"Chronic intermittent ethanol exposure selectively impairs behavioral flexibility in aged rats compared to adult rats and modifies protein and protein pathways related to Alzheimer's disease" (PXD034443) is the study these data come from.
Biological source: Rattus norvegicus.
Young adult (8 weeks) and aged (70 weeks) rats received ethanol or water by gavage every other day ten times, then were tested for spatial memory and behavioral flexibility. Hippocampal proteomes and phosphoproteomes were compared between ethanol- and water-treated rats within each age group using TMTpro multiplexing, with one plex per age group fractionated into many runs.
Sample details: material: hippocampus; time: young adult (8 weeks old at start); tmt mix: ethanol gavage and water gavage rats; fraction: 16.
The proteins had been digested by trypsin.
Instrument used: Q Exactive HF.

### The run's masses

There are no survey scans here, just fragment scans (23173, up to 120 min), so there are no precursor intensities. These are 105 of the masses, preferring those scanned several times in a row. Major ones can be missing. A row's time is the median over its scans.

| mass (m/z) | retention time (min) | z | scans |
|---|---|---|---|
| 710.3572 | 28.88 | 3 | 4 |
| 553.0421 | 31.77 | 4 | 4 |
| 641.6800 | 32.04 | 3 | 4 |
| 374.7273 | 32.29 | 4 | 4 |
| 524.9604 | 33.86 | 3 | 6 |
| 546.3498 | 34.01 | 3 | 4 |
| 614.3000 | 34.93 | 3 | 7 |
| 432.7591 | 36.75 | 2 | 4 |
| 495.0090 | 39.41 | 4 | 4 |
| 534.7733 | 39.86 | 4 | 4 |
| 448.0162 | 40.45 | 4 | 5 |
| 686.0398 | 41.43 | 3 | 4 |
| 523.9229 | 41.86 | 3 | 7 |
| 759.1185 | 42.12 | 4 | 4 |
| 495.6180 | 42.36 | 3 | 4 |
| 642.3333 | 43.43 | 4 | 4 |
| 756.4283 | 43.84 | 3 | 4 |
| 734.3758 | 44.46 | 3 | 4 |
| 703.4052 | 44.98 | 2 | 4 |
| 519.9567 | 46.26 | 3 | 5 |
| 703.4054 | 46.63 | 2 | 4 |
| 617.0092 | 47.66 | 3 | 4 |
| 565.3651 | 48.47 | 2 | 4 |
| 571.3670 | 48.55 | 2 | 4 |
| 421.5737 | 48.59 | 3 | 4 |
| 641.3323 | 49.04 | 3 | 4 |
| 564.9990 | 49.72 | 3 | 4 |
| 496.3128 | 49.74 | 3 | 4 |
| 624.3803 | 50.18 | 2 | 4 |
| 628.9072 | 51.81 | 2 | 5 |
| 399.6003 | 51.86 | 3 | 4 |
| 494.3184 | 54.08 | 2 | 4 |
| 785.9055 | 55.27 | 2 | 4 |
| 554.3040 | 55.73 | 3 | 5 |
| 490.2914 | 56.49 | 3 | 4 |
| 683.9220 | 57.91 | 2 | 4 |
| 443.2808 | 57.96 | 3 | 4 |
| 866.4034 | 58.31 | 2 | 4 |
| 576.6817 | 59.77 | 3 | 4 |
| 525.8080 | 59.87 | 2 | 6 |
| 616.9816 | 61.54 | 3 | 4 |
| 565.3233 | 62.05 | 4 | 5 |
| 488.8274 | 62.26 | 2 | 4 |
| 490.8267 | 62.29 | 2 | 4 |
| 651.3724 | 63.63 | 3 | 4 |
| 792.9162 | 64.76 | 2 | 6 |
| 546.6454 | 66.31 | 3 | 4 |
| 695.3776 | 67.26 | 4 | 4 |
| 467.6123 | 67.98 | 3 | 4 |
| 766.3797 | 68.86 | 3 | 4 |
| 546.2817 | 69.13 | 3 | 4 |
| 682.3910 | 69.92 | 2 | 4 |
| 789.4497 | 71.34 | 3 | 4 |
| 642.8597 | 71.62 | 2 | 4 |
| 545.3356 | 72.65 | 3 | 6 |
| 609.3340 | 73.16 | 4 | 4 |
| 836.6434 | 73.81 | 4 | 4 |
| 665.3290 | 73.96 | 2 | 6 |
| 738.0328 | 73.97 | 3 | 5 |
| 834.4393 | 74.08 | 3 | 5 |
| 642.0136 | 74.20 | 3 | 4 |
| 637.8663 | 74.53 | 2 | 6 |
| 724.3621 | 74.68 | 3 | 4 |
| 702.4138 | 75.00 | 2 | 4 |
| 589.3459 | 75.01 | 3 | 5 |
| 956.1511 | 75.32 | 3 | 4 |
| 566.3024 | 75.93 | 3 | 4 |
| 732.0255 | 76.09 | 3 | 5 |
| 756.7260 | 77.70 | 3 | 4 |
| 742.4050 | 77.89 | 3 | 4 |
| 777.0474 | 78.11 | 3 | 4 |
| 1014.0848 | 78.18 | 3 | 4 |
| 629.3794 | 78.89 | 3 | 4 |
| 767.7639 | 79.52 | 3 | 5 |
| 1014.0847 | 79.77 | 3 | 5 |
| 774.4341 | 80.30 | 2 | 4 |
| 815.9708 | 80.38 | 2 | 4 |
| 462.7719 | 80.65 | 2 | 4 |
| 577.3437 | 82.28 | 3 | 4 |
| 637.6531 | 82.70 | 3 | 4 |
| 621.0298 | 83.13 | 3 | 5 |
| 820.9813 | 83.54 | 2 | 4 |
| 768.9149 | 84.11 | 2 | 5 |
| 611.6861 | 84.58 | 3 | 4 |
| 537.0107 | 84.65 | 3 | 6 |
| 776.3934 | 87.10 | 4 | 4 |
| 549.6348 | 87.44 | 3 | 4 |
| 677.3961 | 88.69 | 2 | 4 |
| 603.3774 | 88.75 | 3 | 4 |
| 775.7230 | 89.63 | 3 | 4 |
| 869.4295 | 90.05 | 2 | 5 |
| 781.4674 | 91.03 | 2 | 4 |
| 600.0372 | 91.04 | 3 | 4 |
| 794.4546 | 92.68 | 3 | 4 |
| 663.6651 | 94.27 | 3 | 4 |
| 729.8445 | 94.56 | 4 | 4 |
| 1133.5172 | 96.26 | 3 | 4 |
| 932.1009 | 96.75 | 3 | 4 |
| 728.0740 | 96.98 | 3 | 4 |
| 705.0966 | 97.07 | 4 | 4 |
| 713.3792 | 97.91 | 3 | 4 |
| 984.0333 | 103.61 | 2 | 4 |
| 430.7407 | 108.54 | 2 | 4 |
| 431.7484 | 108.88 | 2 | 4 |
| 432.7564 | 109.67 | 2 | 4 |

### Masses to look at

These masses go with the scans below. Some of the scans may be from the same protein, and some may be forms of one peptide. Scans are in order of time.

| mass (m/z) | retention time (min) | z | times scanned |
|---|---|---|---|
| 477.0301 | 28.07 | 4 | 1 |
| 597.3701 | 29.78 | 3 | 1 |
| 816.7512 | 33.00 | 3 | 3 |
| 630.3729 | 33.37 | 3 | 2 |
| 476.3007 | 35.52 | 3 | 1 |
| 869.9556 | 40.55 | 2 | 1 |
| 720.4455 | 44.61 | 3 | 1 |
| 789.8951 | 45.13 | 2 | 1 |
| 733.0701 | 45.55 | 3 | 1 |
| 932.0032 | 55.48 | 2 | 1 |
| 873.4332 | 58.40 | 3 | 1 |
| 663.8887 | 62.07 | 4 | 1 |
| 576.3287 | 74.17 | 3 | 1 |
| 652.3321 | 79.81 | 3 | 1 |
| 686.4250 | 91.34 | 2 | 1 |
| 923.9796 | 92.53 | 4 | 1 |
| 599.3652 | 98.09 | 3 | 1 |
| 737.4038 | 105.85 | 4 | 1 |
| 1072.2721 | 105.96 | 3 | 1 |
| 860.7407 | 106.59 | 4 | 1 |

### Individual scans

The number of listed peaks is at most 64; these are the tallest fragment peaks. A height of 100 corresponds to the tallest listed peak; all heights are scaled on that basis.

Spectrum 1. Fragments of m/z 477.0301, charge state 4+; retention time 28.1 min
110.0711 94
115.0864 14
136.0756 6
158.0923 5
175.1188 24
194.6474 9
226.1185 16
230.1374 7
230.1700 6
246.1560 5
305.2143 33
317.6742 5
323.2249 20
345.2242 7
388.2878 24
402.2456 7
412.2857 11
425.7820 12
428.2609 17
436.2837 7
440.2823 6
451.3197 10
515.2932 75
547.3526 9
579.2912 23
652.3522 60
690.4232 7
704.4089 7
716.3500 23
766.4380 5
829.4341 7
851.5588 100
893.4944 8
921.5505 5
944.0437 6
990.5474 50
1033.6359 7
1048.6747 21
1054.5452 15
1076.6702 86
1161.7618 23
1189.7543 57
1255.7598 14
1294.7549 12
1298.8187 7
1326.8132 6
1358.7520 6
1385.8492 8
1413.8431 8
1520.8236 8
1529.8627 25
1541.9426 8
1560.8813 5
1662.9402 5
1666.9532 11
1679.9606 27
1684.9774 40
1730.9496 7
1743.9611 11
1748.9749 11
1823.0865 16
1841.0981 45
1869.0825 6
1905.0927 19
Sequences that fit:
  (tmtpro)-NK(tmtpro)PQLHSM(ox)VAR (prob. 99%)
Ions assigned: b2 = 851.5588, immonium H = 110.0711, b4 = 1076.6702, y5-CH4SO = 515.2932, y6-CH4SO = 652.3522, b5 = 1189.7543, y9-CH4SO = 990.5474, cleaved tag = 305.2143, y1 = 175.1188, y5 = 579.2912, y6 = 716.3500, a5 = 1161.7618, a4 = 1048.6747, p = 1905.0927, y4-CH4SO = 428.2609, y9 = 1054.5452, a7 = 1385.8492, y8-CH4SO = 893.4944, b7 = 1413.8431, y3 = 345.2242, y7 = 829.4341, a6 = 1298.8187, b6 = 1326.8132, y1-NH3 = 158.0923, y2 = 246.1560, b8 = 1560.8813

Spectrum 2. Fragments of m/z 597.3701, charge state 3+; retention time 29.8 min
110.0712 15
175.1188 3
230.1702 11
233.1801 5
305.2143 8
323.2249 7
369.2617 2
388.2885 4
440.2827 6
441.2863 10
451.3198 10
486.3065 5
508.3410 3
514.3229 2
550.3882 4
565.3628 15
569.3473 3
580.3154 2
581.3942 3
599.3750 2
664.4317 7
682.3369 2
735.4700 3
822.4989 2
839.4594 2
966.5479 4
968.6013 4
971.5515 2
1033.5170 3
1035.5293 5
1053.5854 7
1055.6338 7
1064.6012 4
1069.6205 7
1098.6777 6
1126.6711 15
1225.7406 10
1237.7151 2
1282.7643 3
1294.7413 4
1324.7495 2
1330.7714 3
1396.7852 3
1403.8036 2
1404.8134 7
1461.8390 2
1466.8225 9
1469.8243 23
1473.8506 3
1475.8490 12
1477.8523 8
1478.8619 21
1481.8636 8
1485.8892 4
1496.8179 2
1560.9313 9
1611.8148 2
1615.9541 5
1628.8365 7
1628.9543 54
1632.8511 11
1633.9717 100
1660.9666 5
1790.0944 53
Sequences that fit:
  (tmtpro)-K(tmtpro)SGSSAVGGK(tmtpro) (prob. 99%)
Ions assigned: p = 1790.0944, y3 = 565.3628, b6 = 1126.6711, b3++ = 441.2863, b7 = 1225.7406, y1 = 451.3198, cleaved tag = 305.2143, b5 = 1055.6338, y4 = 664.4317, y9 = 1053.5854, a6 = 1098.6777, b4 = 968.6013, y8 = 966.5479, y2 = 508.3410, b8 = 1282.7643, y5 = 735.4700, y6 = 822.4989, b1++ = 369.2617

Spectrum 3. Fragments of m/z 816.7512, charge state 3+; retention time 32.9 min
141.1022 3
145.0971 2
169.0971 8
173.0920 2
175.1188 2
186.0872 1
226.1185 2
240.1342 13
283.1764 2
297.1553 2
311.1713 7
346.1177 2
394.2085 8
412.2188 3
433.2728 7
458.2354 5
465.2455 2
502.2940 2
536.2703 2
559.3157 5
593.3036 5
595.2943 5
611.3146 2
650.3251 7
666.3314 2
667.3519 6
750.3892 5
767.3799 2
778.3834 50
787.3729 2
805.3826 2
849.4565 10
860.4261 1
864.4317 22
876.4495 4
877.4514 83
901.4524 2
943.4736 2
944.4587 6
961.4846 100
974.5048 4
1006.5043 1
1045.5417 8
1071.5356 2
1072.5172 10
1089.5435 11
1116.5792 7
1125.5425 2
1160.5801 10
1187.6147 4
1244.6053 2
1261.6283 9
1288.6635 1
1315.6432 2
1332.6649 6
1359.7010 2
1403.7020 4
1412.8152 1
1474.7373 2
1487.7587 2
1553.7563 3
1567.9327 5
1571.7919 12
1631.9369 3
Sequences that fit:
  (tmtpro)-QC(cam)GQVPAAATAQPPTAHGPER (prob. 99%)
Ions assigned: y9 = 961.4846, b5 = 877.4514, b4 = 778.3834, y8 = 864.4317, internal PAA = 240.1342, y16 = 1571.7919, y10 = 1089.5435, y10-NH3 = 1072.5172, y11 = 1160.5801, a5 = 849.4565, y12 = 1261.6283, internal AQPP = 394.2085, b7 = 1045.5417, internal PA = 169.0971, b8 = 1116.5792, b3 = 650.3251, b1 = 433.2728, internal PAAA = 311.1713, y9-NH3 = 944.4587, y13 = 1332.6649, y5 = 595.2943, b2 = 593.3036, y4 = 458.2354, a4 = 750.3892, b9 = 1187.6147, y14 = 1403.7020, b6 = 974.5048, internal PA-CO = 141.1022, internal PAAAT = 412.2188, y9-H2O = 943.4736, y15 = 1474.7373, internal AT = 173.0920, y7 = 767.3799, internal AQP = 297.1553, y12-NH3 = 1244.6053, b12 = 1487.7587, internal QP = 226.1185, y6 = 666.3314, y10-H2O++ = 536.2703, y1 = 175.1188, y10-H2O = 1071.5356, b11 = 1359.7010, y13-NH3 = 1315.6432, internal C(cam)GQ = 346.1177, internal AT-CO = 145.0971, internal GQ = 186.0872, b5-NH3 = 860.4261, b10 = 1288.6635

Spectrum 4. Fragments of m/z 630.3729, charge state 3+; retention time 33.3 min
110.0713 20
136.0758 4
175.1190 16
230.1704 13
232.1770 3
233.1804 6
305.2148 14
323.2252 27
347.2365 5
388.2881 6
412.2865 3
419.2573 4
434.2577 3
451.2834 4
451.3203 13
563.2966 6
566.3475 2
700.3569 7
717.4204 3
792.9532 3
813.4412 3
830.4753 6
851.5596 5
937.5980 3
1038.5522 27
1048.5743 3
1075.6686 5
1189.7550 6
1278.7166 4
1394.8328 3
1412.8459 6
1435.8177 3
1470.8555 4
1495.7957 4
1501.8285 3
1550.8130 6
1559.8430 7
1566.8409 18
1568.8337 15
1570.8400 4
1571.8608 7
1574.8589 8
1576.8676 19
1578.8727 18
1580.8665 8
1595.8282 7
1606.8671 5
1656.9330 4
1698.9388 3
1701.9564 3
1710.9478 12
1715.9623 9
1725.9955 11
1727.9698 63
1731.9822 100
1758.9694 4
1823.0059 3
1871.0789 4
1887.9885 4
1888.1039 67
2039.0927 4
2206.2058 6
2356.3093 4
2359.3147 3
Relative to scan 1, the neutral mass is about 15.99 Da lighter. Shared peaks include that scan's b2, b5 and y1. Shifted by that mass: scan 1's y5 to 563.2966, y6 to 700.3569, y7 to 813.4412, y9 to 1038.5522.
Sequences that fit:
  (tmtpro)-NK(tmtpro)PQLHSMVAR (prob. 90%)
Ions assigned: y9 = 1038.5522, immonium H = 110.0713, y1 = 175.1190, cleaved tag = 305.2148, y6 = 700.3569, b5 = 1189.7550, y5 = 563.2966, b2 = 851.5596, y10 = 1470.8555, b1 = 419.2573, y7 = 813.4412

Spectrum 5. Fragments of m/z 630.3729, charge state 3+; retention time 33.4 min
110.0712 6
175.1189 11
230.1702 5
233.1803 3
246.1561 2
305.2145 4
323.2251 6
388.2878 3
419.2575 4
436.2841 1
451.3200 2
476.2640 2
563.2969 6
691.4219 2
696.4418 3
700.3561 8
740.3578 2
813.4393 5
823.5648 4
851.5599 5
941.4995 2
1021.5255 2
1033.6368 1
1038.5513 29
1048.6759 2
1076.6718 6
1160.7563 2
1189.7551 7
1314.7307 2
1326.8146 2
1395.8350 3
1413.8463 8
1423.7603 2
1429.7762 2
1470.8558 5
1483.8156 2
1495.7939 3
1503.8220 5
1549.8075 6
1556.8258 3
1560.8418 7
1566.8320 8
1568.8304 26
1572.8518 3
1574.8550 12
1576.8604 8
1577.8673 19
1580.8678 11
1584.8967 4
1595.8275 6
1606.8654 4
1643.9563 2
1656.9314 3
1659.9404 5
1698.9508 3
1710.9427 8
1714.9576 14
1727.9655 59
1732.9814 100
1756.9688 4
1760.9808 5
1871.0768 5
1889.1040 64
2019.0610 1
Same precursor as scan 4 and at about the same time. Shared peaks include that scan's b2, b5, y1, y5, y6, y7, y9 and y10.
Sequences that fit:
  (tmtpro)-NK(tmtpro)PQLHSMVAR (prob. 99%)
Ions assigned: p = 1889.1040, y9 = 1038.5513, y1 = 175.1189, y6 = 700.3561, b7 = 1413.8463, b5 = 1189.7551, y5 = 563.2969, immonium H = 110.0712, b4 = 1076.6718, b2 = 851.5599, y10 = 1470.8558, y7 = 813.4393, cleaved tag = 305.2145, b1 = 419.2575, a2 = 823.5648, b7-H2O = 1395.8350, b6 = 1326.8146, y9-NH3 = 1021.5255, y4 = 476.2640, y8 = 941.4995, a4 = 1048.6759, b9 = 1643.9563, y2 = 246.1561

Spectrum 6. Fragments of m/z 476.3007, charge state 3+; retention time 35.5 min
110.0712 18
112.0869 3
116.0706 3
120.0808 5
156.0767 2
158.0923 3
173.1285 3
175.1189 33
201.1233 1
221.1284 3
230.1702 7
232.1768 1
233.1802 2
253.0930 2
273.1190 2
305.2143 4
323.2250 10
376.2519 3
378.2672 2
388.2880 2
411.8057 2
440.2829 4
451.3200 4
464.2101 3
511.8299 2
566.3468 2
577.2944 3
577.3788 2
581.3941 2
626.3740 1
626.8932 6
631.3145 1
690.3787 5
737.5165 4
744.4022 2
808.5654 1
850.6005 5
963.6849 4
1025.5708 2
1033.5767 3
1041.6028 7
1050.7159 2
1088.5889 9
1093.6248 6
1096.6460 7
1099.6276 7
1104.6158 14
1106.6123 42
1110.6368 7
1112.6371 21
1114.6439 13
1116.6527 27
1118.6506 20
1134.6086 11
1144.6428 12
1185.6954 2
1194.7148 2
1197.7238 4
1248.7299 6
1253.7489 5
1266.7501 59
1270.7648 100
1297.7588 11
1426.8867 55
Sequences that fit:
  (tmtpro)-K(tmtpro)LLSSDR (prob. 65%)
  (tmtpro)-K(tmtpro)IISSDR (prob. 25%)
The sequence fits with Ile and with Leu.
Ions assigned, assuming the first: p = 1426.8867, y1 = 175.1189, b6++ = 626.8932, y6 = 690.3787, b2 = 850.6005, b3 = 963.6849, cleaved tag = 305.2143, b1 = 737.5165, y1-NH3 = 158.0923, y5 = 577.2944, immonium R-NH3 = 112.0869, y4 = 464.2101, b4 = 1050.7159, y2-NH3 = 273.1190

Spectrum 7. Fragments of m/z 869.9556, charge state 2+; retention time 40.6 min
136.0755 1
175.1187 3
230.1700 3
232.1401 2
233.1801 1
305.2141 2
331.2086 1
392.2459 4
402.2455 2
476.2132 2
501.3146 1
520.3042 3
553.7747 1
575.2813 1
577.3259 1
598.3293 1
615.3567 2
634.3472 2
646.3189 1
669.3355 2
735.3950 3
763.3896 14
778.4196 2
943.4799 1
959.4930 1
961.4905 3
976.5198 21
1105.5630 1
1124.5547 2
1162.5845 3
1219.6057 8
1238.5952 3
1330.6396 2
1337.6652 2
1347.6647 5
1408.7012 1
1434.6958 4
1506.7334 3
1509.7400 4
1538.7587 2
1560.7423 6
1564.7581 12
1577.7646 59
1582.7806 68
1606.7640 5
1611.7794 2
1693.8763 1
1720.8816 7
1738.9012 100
Sequences that fit:
  (tmtpro)-SQGGEPTYNVAVGR (prob. 99%)
Ions assigned: p = 1738.9012, y9 = 976.5198, b5 = 763.3896, y12 = 1219.6057, y13 = 1347.6647, b1 = 392.2459, b9 = 1238.5952, y11 = 1162.5845, y1 = 175.1187, a5 = 735.3950, b7 = 961.4905, b2 = 520.3042, internal PTYN = 476.2132, y4 = 402.2455, y2 = 232.1401, y13-NH3 = 1330.6396, cleaved tag = 305.2141, b10 = 1337.6652, b4 = 634.3472, y7 = 778.4196, b8 = 1124.5547, y6 = 615.3567, immonium Y = 136.0755, b3 = 577.3259, y10 = 1105.5630, b11 = 1408.7012, b7-H2O = 943.4799, y3 = 331.2086, y5 = 501.3146, y6-NH3 = 598.3293, internal PTYNVA = 646.3189, y9-NH3 = 959.4930, internal PTYNV = 575.2813

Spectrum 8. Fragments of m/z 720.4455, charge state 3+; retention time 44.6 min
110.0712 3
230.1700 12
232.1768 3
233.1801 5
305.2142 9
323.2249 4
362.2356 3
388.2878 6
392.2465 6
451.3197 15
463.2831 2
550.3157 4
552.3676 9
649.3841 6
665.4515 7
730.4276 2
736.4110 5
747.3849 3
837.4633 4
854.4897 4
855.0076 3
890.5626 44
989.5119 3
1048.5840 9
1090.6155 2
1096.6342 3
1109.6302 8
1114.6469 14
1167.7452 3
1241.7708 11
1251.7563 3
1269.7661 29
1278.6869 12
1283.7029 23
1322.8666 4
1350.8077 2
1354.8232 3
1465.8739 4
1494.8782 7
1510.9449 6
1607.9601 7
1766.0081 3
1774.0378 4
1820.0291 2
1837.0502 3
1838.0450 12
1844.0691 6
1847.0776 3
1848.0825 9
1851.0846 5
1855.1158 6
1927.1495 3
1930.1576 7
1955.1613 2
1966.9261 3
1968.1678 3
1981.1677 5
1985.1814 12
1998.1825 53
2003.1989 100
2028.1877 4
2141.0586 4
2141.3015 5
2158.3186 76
Sequences that fit:
  (tmtpro)-GTSVSTK(tmtpro)PQLTK(tmtpro) (prob. 99%)
Ions assigned: y5 = 890.5626, b7 = 1269.7661, y1 = 451.3197, a7 = 1241.7708, y2 = 552.3676, cleaved tag = 305.2142, b9 = 1494.8782, y3 = 665.4515, b10 = 1607.9601, b4 = 649.3841, y8 = 1510.9449, b5 = 736.4110, y6 = 1322.8666, b3 = 550.3157, b6 = 837.4633, b11++ = 855.0076, b7-H2O = 1251.7563, b1 = 362.2356, b2 = 463.2831

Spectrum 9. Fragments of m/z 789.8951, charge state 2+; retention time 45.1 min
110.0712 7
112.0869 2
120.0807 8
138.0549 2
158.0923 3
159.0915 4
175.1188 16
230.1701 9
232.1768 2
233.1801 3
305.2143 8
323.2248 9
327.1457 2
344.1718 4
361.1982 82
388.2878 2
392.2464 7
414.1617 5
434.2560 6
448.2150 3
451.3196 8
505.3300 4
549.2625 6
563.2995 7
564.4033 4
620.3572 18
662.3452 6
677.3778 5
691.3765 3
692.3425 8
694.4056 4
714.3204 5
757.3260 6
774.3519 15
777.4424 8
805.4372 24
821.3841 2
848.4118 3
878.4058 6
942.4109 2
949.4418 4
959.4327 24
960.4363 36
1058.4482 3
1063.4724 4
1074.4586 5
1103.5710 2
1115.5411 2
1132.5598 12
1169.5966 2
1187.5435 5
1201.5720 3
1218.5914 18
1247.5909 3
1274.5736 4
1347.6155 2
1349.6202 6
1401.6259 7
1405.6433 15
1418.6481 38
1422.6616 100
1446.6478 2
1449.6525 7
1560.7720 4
Sequences that fit:
  (tmtpro)-SLN(deam)GQPGSGDWR (prob. 99%)
Ions assigned: y2 = 361.1982, b5 = 805.4372, y9 = 959.4327, b3 = 620.3572, b10 = 1218.5914, y1 = 175.1188, y7 = 774.3519, cleaved tag = 305.2143, a5 = 777.4424, b1 = 392.2464, y7-NH3 = 757.3260, y10 = 1074.4586, y11 = 1187.5435, internal PGSGD = 414.1617, b4 = 677.3778, immonium W = 159.0915, y2-NH3 = 344.1718, b2 = 505.3300, b10-NH3 = 1201.5720, y1-NH3 = 158.0923, y9-NH3 = 942.4109, b9 = 1103.5710, immonium R-NH3 = 112.0869

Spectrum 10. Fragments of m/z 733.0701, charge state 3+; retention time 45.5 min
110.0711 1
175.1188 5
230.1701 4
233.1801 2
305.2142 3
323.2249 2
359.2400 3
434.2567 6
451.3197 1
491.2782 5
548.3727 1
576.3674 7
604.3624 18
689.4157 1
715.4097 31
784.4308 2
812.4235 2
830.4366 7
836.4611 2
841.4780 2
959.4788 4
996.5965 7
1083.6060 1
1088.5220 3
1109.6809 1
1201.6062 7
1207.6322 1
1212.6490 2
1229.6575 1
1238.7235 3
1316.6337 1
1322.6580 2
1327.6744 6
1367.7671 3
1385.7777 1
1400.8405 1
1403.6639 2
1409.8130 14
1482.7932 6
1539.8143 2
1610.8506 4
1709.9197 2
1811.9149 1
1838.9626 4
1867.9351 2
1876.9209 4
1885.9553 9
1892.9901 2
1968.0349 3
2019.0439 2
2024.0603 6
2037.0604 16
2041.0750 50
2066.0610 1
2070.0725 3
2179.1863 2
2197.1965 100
Sequences that fit: no peptide assigned

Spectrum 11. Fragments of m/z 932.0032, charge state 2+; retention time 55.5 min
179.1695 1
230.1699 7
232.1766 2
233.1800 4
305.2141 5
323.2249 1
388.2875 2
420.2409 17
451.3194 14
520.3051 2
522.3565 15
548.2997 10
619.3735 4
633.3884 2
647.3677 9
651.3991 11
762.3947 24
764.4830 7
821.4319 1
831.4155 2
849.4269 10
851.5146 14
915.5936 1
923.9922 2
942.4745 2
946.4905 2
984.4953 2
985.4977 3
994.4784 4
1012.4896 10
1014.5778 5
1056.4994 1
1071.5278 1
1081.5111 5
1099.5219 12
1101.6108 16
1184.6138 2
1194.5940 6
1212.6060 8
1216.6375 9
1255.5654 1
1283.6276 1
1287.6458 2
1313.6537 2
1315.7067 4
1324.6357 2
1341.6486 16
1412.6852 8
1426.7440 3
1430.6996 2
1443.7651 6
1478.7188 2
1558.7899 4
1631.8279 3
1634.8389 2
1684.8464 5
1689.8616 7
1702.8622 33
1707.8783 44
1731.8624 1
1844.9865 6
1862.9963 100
Sequences that fit:
  (tmtpro)-DQVDSYSLEAK(tmtpro) (prob. 99%)
Ions assigned: p = 1862.9963, b4 = 762.3947, b1 = 420.2409, b9 = 1341.6486, y7 = 1101.6108, y2 = 522.3565, y5 = 851.5146, y1 = 451.3194, b7 = 1099.5219, y3 = 651.3991, b2 = 548.2997, b6 = 1012.4896, b5 = 849.4269, y8 = 1216.6375, b3 = 647.3677, b10 = 1412.6852, b8 = 1212.6060, y4 = 764.4830, y10 = 1443.7651, b8-H2O = 1194.5940, b7-H2O = 1081.5111, cleaved tag = 305.2141, y6 = 1014.5778, b6-H2O = 994.4784, a3 = 619.3735, y9 = 1315.7067, y10-NH3 = 1426.7440, a6 iso1 = 985.4977, a6 = 984.4953, b5-H2O = 831.4155, a2 = 520.3051, a8 = 1184.6138, y3-H2O = 633.3884, a9 = 1313.6537, a7 = 1071.5278, a5 = 821.4319

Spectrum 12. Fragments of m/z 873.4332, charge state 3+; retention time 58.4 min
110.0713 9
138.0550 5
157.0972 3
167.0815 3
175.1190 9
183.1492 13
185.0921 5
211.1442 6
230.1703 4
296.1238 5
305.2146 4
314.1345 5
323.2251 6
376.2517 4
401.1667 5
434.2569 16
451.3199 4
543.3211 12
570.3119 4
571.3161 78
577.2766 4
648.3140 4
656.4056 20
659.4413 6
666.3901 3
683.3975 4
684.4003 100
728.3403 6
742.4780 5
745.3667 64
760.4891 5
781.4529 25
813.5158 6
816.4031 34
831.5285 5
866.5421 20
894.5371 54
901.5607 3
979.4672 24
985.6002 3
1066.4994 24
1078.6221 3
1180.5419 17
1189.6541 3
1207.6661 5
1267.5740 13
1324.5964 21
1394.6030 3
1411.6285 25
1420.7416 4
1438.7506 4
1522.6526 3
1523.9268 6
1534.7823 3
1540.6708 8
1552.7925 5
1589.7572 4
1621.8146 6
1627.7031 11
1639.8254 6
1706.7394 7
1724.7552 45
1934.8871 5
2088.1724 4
Sequences that fit:
  (tmtpro)-EHLPLPSESGSNSYAPAC(cam)LER (prob. 99%)
Ions assigned: b3 = 684.4003, b2 = 571.3161, y6 = 745.3667, b5 = 894.5371, y16 = 1724.7552, y7 = 816.4031, y13 = 1411.6285, b4 = 781.4529, y8 = 979.4672, y9 = 1066.4994, y12 = 1324.5964, a5 = 866.5421, a3 = 656.4056, y10 = 1180.5419, b1 = 434.2569, internal LP-CO = 183.1492, y11 = 1267.5740, a2 = 543.3211, y15 = 1627.7031, immonium H = 110.0713, y1 = 175.1190, y14 = 1540.6708, y16-H2O = 1706.7394, b13-H2O = 1621.8146, b13 = 1639.8254, y6-NH3 = 728.3403, internal LP = 211.1442, b12 = 1552.7925, b8 = 1207.6661, internal PSE-H2O = 296.1238, internal PSE = 314.1345, internal PS = 185.0921, y18 = 1934.8871, internal PSES = 401.1667, y4 = 577.2766, b11-H2O = 1420.7416, cleaved tag = 305.2146, y5 = 648.3140, b11 = 1438.7506, y14-H2O = 1522.6526, b8-H2O = 1189.6541, y13-NH3 = 1394.6030, b7 = 1078.6221, internal PS-H2O = 167.0815, internal PS-CO = 157.0972, b3-H2O = 666.3901, b12-H2O = 1534.7823

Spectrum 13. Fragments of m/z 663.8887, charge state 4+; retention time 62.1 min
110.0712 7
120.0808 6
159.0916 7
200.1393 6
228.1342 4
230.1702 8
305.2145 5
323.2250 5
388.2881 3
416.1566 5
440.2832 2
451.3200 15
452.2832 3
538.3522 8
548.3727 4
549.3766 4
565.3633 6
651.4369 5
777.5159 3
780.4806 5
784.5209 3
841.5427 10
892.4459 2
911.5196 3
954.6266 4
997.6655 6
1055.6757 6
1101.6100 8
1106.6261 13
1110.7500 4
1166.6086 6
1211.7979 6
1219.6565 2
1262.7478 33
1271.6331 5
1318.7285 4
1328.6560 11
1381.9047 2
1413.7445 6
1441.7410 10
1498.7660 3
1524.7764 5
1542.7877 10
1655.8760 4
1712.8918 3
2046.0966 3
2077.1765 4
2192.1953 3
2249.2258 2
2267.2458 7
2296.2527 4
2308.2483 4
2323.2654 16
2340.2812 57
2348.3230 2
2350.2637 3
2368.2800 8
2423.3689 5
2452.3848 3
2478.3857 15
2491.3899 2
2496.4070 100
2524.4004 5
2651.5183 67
Sequences that fit:
  (tmtpro)-DREGFFTNGLTLGGK(tmtpro)K(tmtpro) (prob. 99%)
Ions assigned: y1 = 451.3200, b9 = 1328.6560, b11 = 1542.7877, b10 = 1441.7410, b15++ = 1101.6100, y4 = 997.6655, a10 = 1413.7445, immonium F = 120.0808, y6 = 1211.7979, b11-H2O = 1524.7764, cleaved tag = 305.2145, b8 = 1271.6331, b12 = 1655.8760, y5 = 1110.7500, b13 = 1712.8918, b5-NH3 = 892.4459, y8 = 1381.9047

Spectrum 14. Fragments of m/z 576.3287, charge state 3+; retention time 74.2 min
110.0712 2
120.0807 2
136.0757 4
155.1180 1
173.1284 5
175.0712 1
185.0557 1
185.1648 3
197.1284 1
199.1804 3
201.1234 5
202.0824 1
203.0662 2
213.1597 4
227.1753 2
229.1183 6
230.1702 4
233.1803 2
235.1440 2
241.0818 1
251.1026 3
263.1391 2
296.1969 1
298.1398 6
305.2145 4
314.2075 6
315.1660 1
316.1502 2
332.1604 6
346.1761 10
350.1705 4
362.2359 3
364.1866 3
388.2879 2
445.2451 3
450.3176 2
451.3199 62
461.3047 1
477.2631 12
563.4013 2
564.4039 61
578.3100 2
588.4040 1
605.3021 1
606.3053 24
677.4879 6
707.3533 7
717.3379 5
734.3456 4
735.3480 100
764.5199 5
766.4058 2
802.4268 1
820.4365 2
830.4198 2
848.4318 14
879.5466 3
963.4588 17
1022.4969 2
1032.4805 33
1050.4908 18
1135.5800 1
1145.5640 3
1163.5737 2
Sequences that fit:
  (tmtpro)-GDEELDSLIK(tmtpro) (prob. 99%)
Ions assigned: b4 = 735.3480, y1 = 451.3199, y2 = 564.4039, b7-H2O = 1032.4805, b3 = 606.3053, b7 = 1050.4908, b6 = 963.4588, b5 = 848.4318, b2 = 477.2631, a4 = 707.3533, internal LDS-H2O = 298.1398, internal LD = 229.1183, y3 = 677.4879, internal SLI = 314.2075, b4-H2O = 717.3379, internal SL-CO = 173.1284, y4 = 764.5199, internal SL = 201.1234, cleaved tag = 305.2145, y5 = 879.5466, b8-H2O = 1145.5640, b1 = 362.2359, internal LI-CO = 199.1804, a7 = 1022.4969, internal LI = 227.1753, b8 = 1163.5737, a3 = 578.3100, internal DS = 203.0662, a5 = 820.4365, b5-H2O = 830.4198, internal LDS = 316.1502, internal SLI-H2O = 296.1969, internal DS-H2O = 185.0557, a8 = 1135.5800, internal DS-CO = 175.0712

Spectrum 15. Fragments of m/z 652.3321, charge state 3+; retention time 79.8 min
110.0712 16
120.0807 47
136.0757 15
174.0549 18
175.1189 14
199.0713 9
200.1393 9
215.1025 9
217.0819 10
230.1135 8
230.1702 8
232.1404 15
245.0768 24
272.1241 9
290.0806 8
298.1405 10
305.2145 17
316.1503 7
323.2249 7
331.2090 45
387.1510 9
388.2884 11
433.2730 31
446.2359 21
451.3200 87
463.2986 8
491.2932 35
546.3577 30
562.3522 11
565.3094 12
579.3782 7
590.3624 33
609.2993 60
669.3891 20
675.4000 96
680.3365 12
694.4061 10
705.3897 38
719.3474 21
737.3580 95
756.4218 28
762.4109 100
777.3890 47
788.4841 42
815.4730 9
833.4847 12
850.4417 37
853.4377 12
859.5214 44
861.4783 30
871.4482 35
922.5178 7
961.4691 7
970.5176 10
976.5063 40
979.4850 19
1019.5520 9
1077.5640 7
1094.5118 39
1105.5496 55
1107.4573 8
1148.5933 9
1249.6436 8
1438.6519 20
Sequences that fit:
  (tmtpro)-WVDGVDEIQYDVGR (prob. 99%)
Ions assigned: b4 = 762.4109, y6 = 737.3580, y5 = 609.2993, b7 = 1105.5496, y3 = 331.2090, b6 = 976.5063, y9 = 1094.5118, b3 = 705.3897, y7 = 850.4417, b1 = 491.2932, b2 = 590.3624, b5 = 861.4783, internal DE = 245.0768, y4 = 446.2359, y6-H2O = 719.3474, y8 = 979.4850, cleaved tag = 305.2145, y2 = 232.1404, immonium Y = 136.0757, y1 = 175.1189, a5 = 833.4847, internal DE-CO = 217.0819, internal VDG = 272.1241, internal VD = 215.1025, internal DGVD = 387.1510, a1 = 463.2986, y8-H2O = 961.4691

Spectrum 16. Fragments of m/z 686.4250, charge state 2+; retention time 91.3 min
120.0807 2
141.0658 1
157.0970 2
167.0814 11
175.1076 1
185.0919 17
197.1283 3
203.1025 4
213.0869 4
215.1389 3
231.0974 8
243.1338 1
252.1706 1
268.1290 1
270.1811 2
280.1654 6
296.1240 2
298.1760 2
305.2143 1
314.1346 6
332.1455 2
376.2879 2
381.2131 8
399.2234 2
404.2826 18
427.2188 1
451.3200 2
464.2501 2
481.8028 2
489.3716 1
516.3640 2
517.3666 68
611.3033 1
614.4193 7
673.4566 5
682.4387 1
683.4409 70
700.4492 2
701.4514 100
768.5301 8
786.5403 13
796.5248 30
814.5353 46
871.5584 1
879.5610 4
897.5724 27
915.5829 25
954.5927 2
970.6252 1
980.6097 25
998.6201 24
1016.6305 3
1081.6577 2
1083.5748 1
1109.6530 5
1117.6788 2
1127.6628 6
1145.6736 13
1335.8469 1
Sequences that fit: no reliable match

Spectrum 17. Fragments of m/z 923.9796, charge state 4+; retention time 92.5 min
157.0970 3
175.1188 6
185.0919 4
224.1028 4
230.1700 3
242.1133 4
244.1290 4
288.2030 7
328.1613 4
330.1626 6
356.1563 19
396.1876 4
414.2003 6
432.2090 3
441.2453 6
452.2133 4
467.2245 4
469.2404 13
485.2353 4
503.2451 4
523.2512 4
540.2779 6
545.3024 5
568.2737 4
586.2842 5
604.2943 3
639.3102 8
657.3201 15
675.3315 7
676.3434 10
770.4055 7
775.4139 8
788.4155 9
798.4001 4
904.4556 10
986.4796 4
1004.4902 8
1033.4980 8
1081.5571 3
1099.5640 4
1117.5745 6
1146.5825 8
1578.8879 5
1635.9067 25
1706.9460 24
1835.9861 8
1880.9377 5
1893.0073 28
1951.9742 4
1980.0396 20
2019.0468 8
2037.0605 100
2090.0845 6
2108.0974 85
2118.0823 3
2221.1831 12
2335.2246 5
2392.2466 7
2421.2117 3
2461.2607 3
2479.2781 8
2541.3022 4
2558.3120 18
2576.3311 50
Sequences that fit:
  SGVSTATAITDIPSGNLAGSGEAGK(tmtpro)LEEVMQELR (prob. 99%)
Ions assigned: y16 = 2037.0605, y17 = 2108.0974, y22 = 2576.3311, y14 = 1893.0073, y11 = 1635.9067, y12 = 1706.9460, y15 = 1980.0396, internal PSGN = 356.1563, y22-H2O = 2558.3120, b8-H2O = 657.3201, internal PSGNL = 469.2404, y18 = 2221.1831, y5 = 676.3434, y7 = 904.4556, b9 = 788.4155, y21 = 2479.2781, y9 = 1146.5825, y8 = 1033.4980, y13 = 1835.9861, y6 = 775.4139, y16-H2O = 2019.0468, b11 = 1004.4902, y2 = 288.2030, b9-H2O = 770.4055, y20 = 2392.2466, b8 = 675.3315, y1 = 175.1188, y17-H2O = 2090.0845, internal PSGNLA = 540.2779, b5-H2O = 414.2003, y5-NH3++ = 330.1626, b12 = 1117.5745, y10 = 1578.8879, y4 = 545.3024, b7-H2O = 586.2842, y19 = 2335.2246, b3 = 244.1290, b6-H2O = 485.2353, b11-H2O = 986.4796, b12-H2O = 1099.5640, internal PS = 185.0919, b6 = 503.2451, internal PSG-H2O = 224.1028, internal PSG = 242.1133, y21-H2O = 2461.2607, b7 = 604.2943, internal GV = 157.0970, b5 = 432.2090

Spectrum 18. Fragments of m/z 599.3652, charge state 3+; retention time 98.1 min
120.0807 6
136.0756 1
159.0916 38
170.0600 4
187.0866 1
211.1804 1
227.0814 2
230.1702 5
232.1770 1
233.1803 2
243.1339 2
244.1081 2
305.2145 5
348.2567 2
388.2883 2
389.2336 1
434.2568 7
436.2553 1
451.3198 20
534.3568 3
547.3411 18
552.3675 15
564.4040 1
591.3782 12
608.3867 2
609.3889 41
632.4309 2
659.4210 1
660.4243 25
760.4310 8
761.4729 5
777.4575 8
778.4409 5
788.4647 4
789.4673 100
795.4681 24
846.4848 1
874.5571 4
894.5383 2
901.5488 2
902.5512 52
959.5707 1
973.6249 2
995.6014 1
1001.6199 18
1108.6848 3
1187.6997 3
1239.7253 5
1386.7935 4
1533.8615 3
Sequences that fit:
  (tmtpro)-ELLELVWGTK(tmtpro) (prob. 99%)
Ions assigned: b4 = 789.4673, b5 = 902.5512, y3 = 609.3889, immonium W = 159.0916, b3 = 660.4243, y4 = 795.4681, y1 = 451.3198, b6 = 1001.6199, b2 = 547.3411, y2 = 552.3675, y3-H2O = 591.3782, y4-H2O = 777.4575, b1 = 434.2568, cleaved tag = 305.2145, y4-NH3 = 778.4409, a4 = 761.4729, a5 = 874.5571, y2-H2O = 534.3568, b7 = 1187.6997, y5 = 894.5383, a6 = 973.6249, internal LE = 243.1339, a3 = 632.4309, internal WG = 244.1081, y4-H2O++ = 389.2336

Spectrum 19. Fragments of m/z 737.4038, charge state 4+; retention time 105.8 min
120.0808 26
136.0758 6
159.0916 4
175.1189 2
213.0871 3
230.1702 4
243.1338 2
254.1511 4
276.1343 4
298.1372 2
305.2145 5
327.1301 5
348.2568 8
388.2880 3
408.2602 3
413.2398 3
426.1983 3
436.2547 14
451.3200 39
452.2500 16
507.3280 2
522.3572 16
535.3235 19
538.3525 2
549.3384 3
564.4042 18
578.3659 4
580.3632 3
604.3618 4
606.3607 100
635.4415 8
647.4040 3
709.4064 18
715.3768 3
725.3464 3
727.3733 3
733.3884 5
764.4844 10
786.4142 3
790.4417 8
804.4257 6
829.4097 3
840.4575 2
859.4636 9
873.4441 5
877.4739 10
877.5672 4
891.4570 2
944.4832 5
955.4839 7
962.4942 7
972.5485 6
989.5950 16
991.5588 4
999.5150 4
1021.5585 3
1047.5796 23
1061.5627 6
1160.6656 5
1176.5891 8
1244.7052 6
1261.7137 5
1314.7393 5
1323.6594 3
Sequences that fit:
  (tmtpro)-M(ox)PPSASAVDFFQLFVPDNVLK(tmtpro) (prob. 99%)
Ions assigned: y1 = 451.3200, immonium F = 120.0808, y2 = 564.4042, y6 = 989.5950, b1 = 452.2500, b9 = 1176.5891, b7 = 962.4942, b8 = 1061.5627, b5 = 804.4257, cleaved tag = 305.2145, b6-H2O = 873.4441, b4 = 733.3884, internal PDN = 327.1301, b7-H2O = 944.4832, b10 = 1323.6594, b5-H2O = 786.4142, internal VPDN = 426.1983, b4-H2O = 715.3768, b6 = 891.4570

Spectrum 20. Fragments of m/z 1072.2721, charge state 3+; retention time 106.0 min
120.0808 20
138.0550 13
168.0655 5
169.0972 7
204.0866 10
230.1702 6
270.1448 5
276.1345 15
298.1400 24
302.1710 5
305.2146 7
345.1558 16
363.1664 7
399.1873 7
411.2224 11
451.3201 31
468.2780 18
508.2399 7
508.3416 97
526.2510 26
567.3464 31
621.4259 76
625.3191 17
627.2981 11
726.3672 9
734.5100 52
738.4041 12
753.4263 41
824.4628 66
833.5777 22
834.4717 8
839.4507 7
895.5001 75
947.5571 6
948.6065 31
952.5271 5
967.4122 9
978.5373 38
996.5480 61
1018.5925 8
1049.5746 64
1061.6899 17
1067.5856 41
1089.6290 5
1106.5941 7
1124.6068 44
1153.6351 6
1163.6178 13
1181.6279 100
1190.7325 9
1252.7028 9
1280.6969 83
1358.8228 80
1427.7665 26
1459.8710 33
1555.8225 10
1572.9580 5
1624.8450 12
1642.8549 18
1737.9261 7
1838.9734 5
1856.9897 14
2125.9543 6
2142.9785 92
Sequences that fit:
  (tmtpro)-YVWAATAGGVFQSITPAEIDVIIGK(tmtpro) (prob. 99%)
Ions assigned: b9 = 1181.6279, y2 = 508.3416, b10 = 1280.6969, y10 = 1358.8228, y3 = 621.4259, b5 = 895.5001, b4 = 824.4628, b7-H2O = 1049.5746, b6 = 996.5480, y4 = 734.5100, b8 = 1124.6068, b3 = 753.4263, b7 = 1067.5856, b6-H2O = 978.5373, y11 = 1459.8710, b2 = 567.3464, y1 = 451.3201, y6 = 948.6065, internal PAEID = 526.2510, b11 = 1427.7665, internal PAE = 298.1400, y5 = 833.5777, immonium F = 120.0808, b13 = 1642.8549, b1 = 468.2780, internal PAEIDV = 625.3191, y7 = 1061.6899, internal FQS-H2O = 345.1558, internal FQ = 276.1345, b15 = 1856.9897, b9-H2O = 1163.6178, b13-H2O = 1624.8450, internal PAEI = 411.2224, b12 = 1555.8225, y8 = 1190.7325, a10 = 1252.7028, internal PA = 169.0972, internal FQS = 363.1664, internal TPAE = 399.1873, b8-H2O = 1106.5941, b14-H2O = 1737.9261, cleaved tag = 305.2146, a9 = 1153.6351, internal SIT = 302.1710, y12 = 1572.9580, internal TPA = 270.1448, b15-H2O = 1838.9734

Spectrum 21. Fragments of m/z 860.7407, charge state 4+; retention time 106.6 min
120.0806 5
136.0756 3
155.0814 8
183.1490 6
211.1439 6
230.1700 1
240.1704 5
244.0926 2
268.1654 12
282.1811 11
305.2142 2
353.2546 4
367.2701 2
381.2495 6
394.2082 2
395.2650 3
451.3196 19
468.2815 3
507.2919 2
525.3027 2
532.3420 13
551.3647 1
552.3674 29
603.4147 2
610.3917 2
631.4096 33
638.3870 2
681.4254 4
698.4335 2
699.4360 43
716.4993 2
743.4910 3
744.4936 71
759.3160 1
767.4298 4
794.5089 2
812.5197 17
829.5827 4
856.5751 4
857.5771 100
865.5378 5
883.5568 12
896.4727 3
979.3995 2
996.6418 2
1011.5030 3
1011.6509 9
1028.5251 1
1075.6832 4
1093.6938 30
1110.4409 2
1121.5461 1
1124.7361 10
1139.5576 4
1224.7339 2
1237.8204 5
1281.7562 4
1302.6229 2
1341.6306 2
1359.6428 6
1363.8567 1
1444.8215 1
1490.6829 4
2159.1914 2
Sequences that fit:
  (tmtpro)-QVVLIPGLISGLEEDQYGMPLAIFTK(tmtpro) (prob. 99%)
Ions assigned: b5 = 857.5771, b4 = 744.4936, y3 = 699.4360, b3 = 631.4096, y7 = 1093.6938, y2 = 552.3674, y1 = 451.3196, y4 = 812.5197, b2 = 532.3420, y5 = 883.5568, internal IPG = 268.1654, internal PLA = 282.1811, b8 = 1124.7361, b7 = 1011.6509, internal PG = 155.0814, internal IP-CO = 183.1490, internal IP = 211.1439, internal LIPG = 381.2495, b9 = 1237.8204, immonium F = 120.0806, y9 = 1281.7562, y7-H2O = 1075.6832, a5 = 829.5827, y3-H2O = 681.4254, internal PGLIS = 468.2815, immonium Y = 136.0756, internal PLAI = 395.2650, y4-H2O = 794.5089, y6 = 996.6418, internal PGLISG = 525.3027, a4 = 716.4993, y8 = 1224.7339, a3 = 603.4147, internal DQ = 244.0926, b17 = 2159.1914, cleaved tag = 305.2142, y10 = 1444.8215, b11-H2O = 1363.8567

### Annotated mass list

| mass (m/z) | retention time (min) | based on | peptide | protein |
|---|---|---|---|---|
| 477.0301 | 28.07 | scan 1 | (tmtpro)-NK(tmtpro)PQLHSM(ox)VAR | Pgbd5 |
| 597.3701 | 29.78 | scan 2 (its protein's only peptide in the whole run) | (tmtpro)-K(tmtpro)SGSSAVGGK(tmtpro) | Mark3 (rests on one peptide) |
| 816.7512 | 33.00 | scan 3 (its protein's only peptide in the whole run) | (tmtpro)-QC(cam)GQVPAAATAQPPTAHGPER | Bag3 (rests on one peptide) |
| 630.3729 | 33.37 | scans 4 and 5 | (tmtpro)-NK(tmtpro)PQLHSMVAR | Pgbd5 |
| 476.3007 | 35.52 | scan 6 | (tmtpro)-K(tmtpro)LLSSDR (I or L uncertain) | Magi3 |
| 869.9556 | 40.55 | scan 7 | (tmtpro)-SQGGEPTYNVAVGR | Pfn2 |
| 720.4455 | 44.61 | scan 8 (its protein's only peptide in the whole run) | (tmtpro)-GTSVSTK(tmtpro)PQLTK(tmtpro) | Rfc4 (rests on one peptide) |
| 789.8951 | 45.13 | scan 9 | (tmtpro)-SLN(deam)GQPGSGDWR | Htr1a |
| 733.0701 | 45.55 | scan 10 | not assigned | - |
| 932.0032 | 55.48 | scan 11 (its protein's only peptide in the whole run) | (tmtpro)-DQVDSYSLEAK(tmtpro) | Eml1 (rests on one peptide) |
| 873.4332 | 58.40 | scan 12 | (tmtpro)-EHLPLPSESGSNSYAPAC(cam)LER | Htr1a |
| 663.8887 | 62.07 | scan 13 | (tmtpro)-DREGFFTNGLTLGGK(tmtpro)K(tmtpro) | Pfn2 |
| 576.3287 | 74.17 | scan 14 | (tmtpro)-GDEELDSLIK(tmtpro) | H2az1 |
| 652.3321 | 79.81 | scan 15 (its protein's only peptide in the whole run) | (tmtpro)-WVDGVDEIQYDVGR | Stx16 (rests on one peptide) |
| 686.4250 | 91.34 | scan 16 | not assigned | - |
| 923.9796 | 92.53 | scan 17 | SGVSTATAITDIPSGNLAGSGEAGK(tmtpro)LEEVMQELR | Coro1b |
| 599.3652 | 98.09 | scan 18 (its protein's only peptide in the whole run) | (tmtpro)-ELLELVWGTK(tmtpro) | Mindy3 (rests on one peptide) |
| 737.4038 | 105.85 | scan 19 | (tmtpro)-M(ox)PPSASAVDFFQLFVPDNVLK(tmtpro) | Pgbd5 |
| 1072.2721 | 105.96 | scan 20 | (tmtpro)-YVWAATAGGVFQSITPAEIDVIIGK(tmtpro) | Pfn2 |
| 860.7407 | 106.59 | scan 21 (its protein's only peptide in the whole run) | (tmtpro)-QVVLIPGLISGLEEDQYGMPLAIFTK(tmtpro) | Avl9 (rests on one peptide) |

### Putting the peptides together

- Scans 1, 4, 5 and 19: 2 peptides of PiggyBac transposable element derived 5 (Pgbd5, D3ZSZ4). These scans cover residues 115-135 and 316-326 of its 523 residues.
- Scans 7, 13 and 20: 3 peptides of Profilin-2 (Pfn2, Q9EPC6). These scans cover residues 30-70 and 92-105 of its 140 residues.
- Scans 9 and 12: 2 peptides of 5-hydroxytryptamine receptor 1A (Htr1a, P19327). These scans cover residues 253-264 and 303-323 of its 422 residues.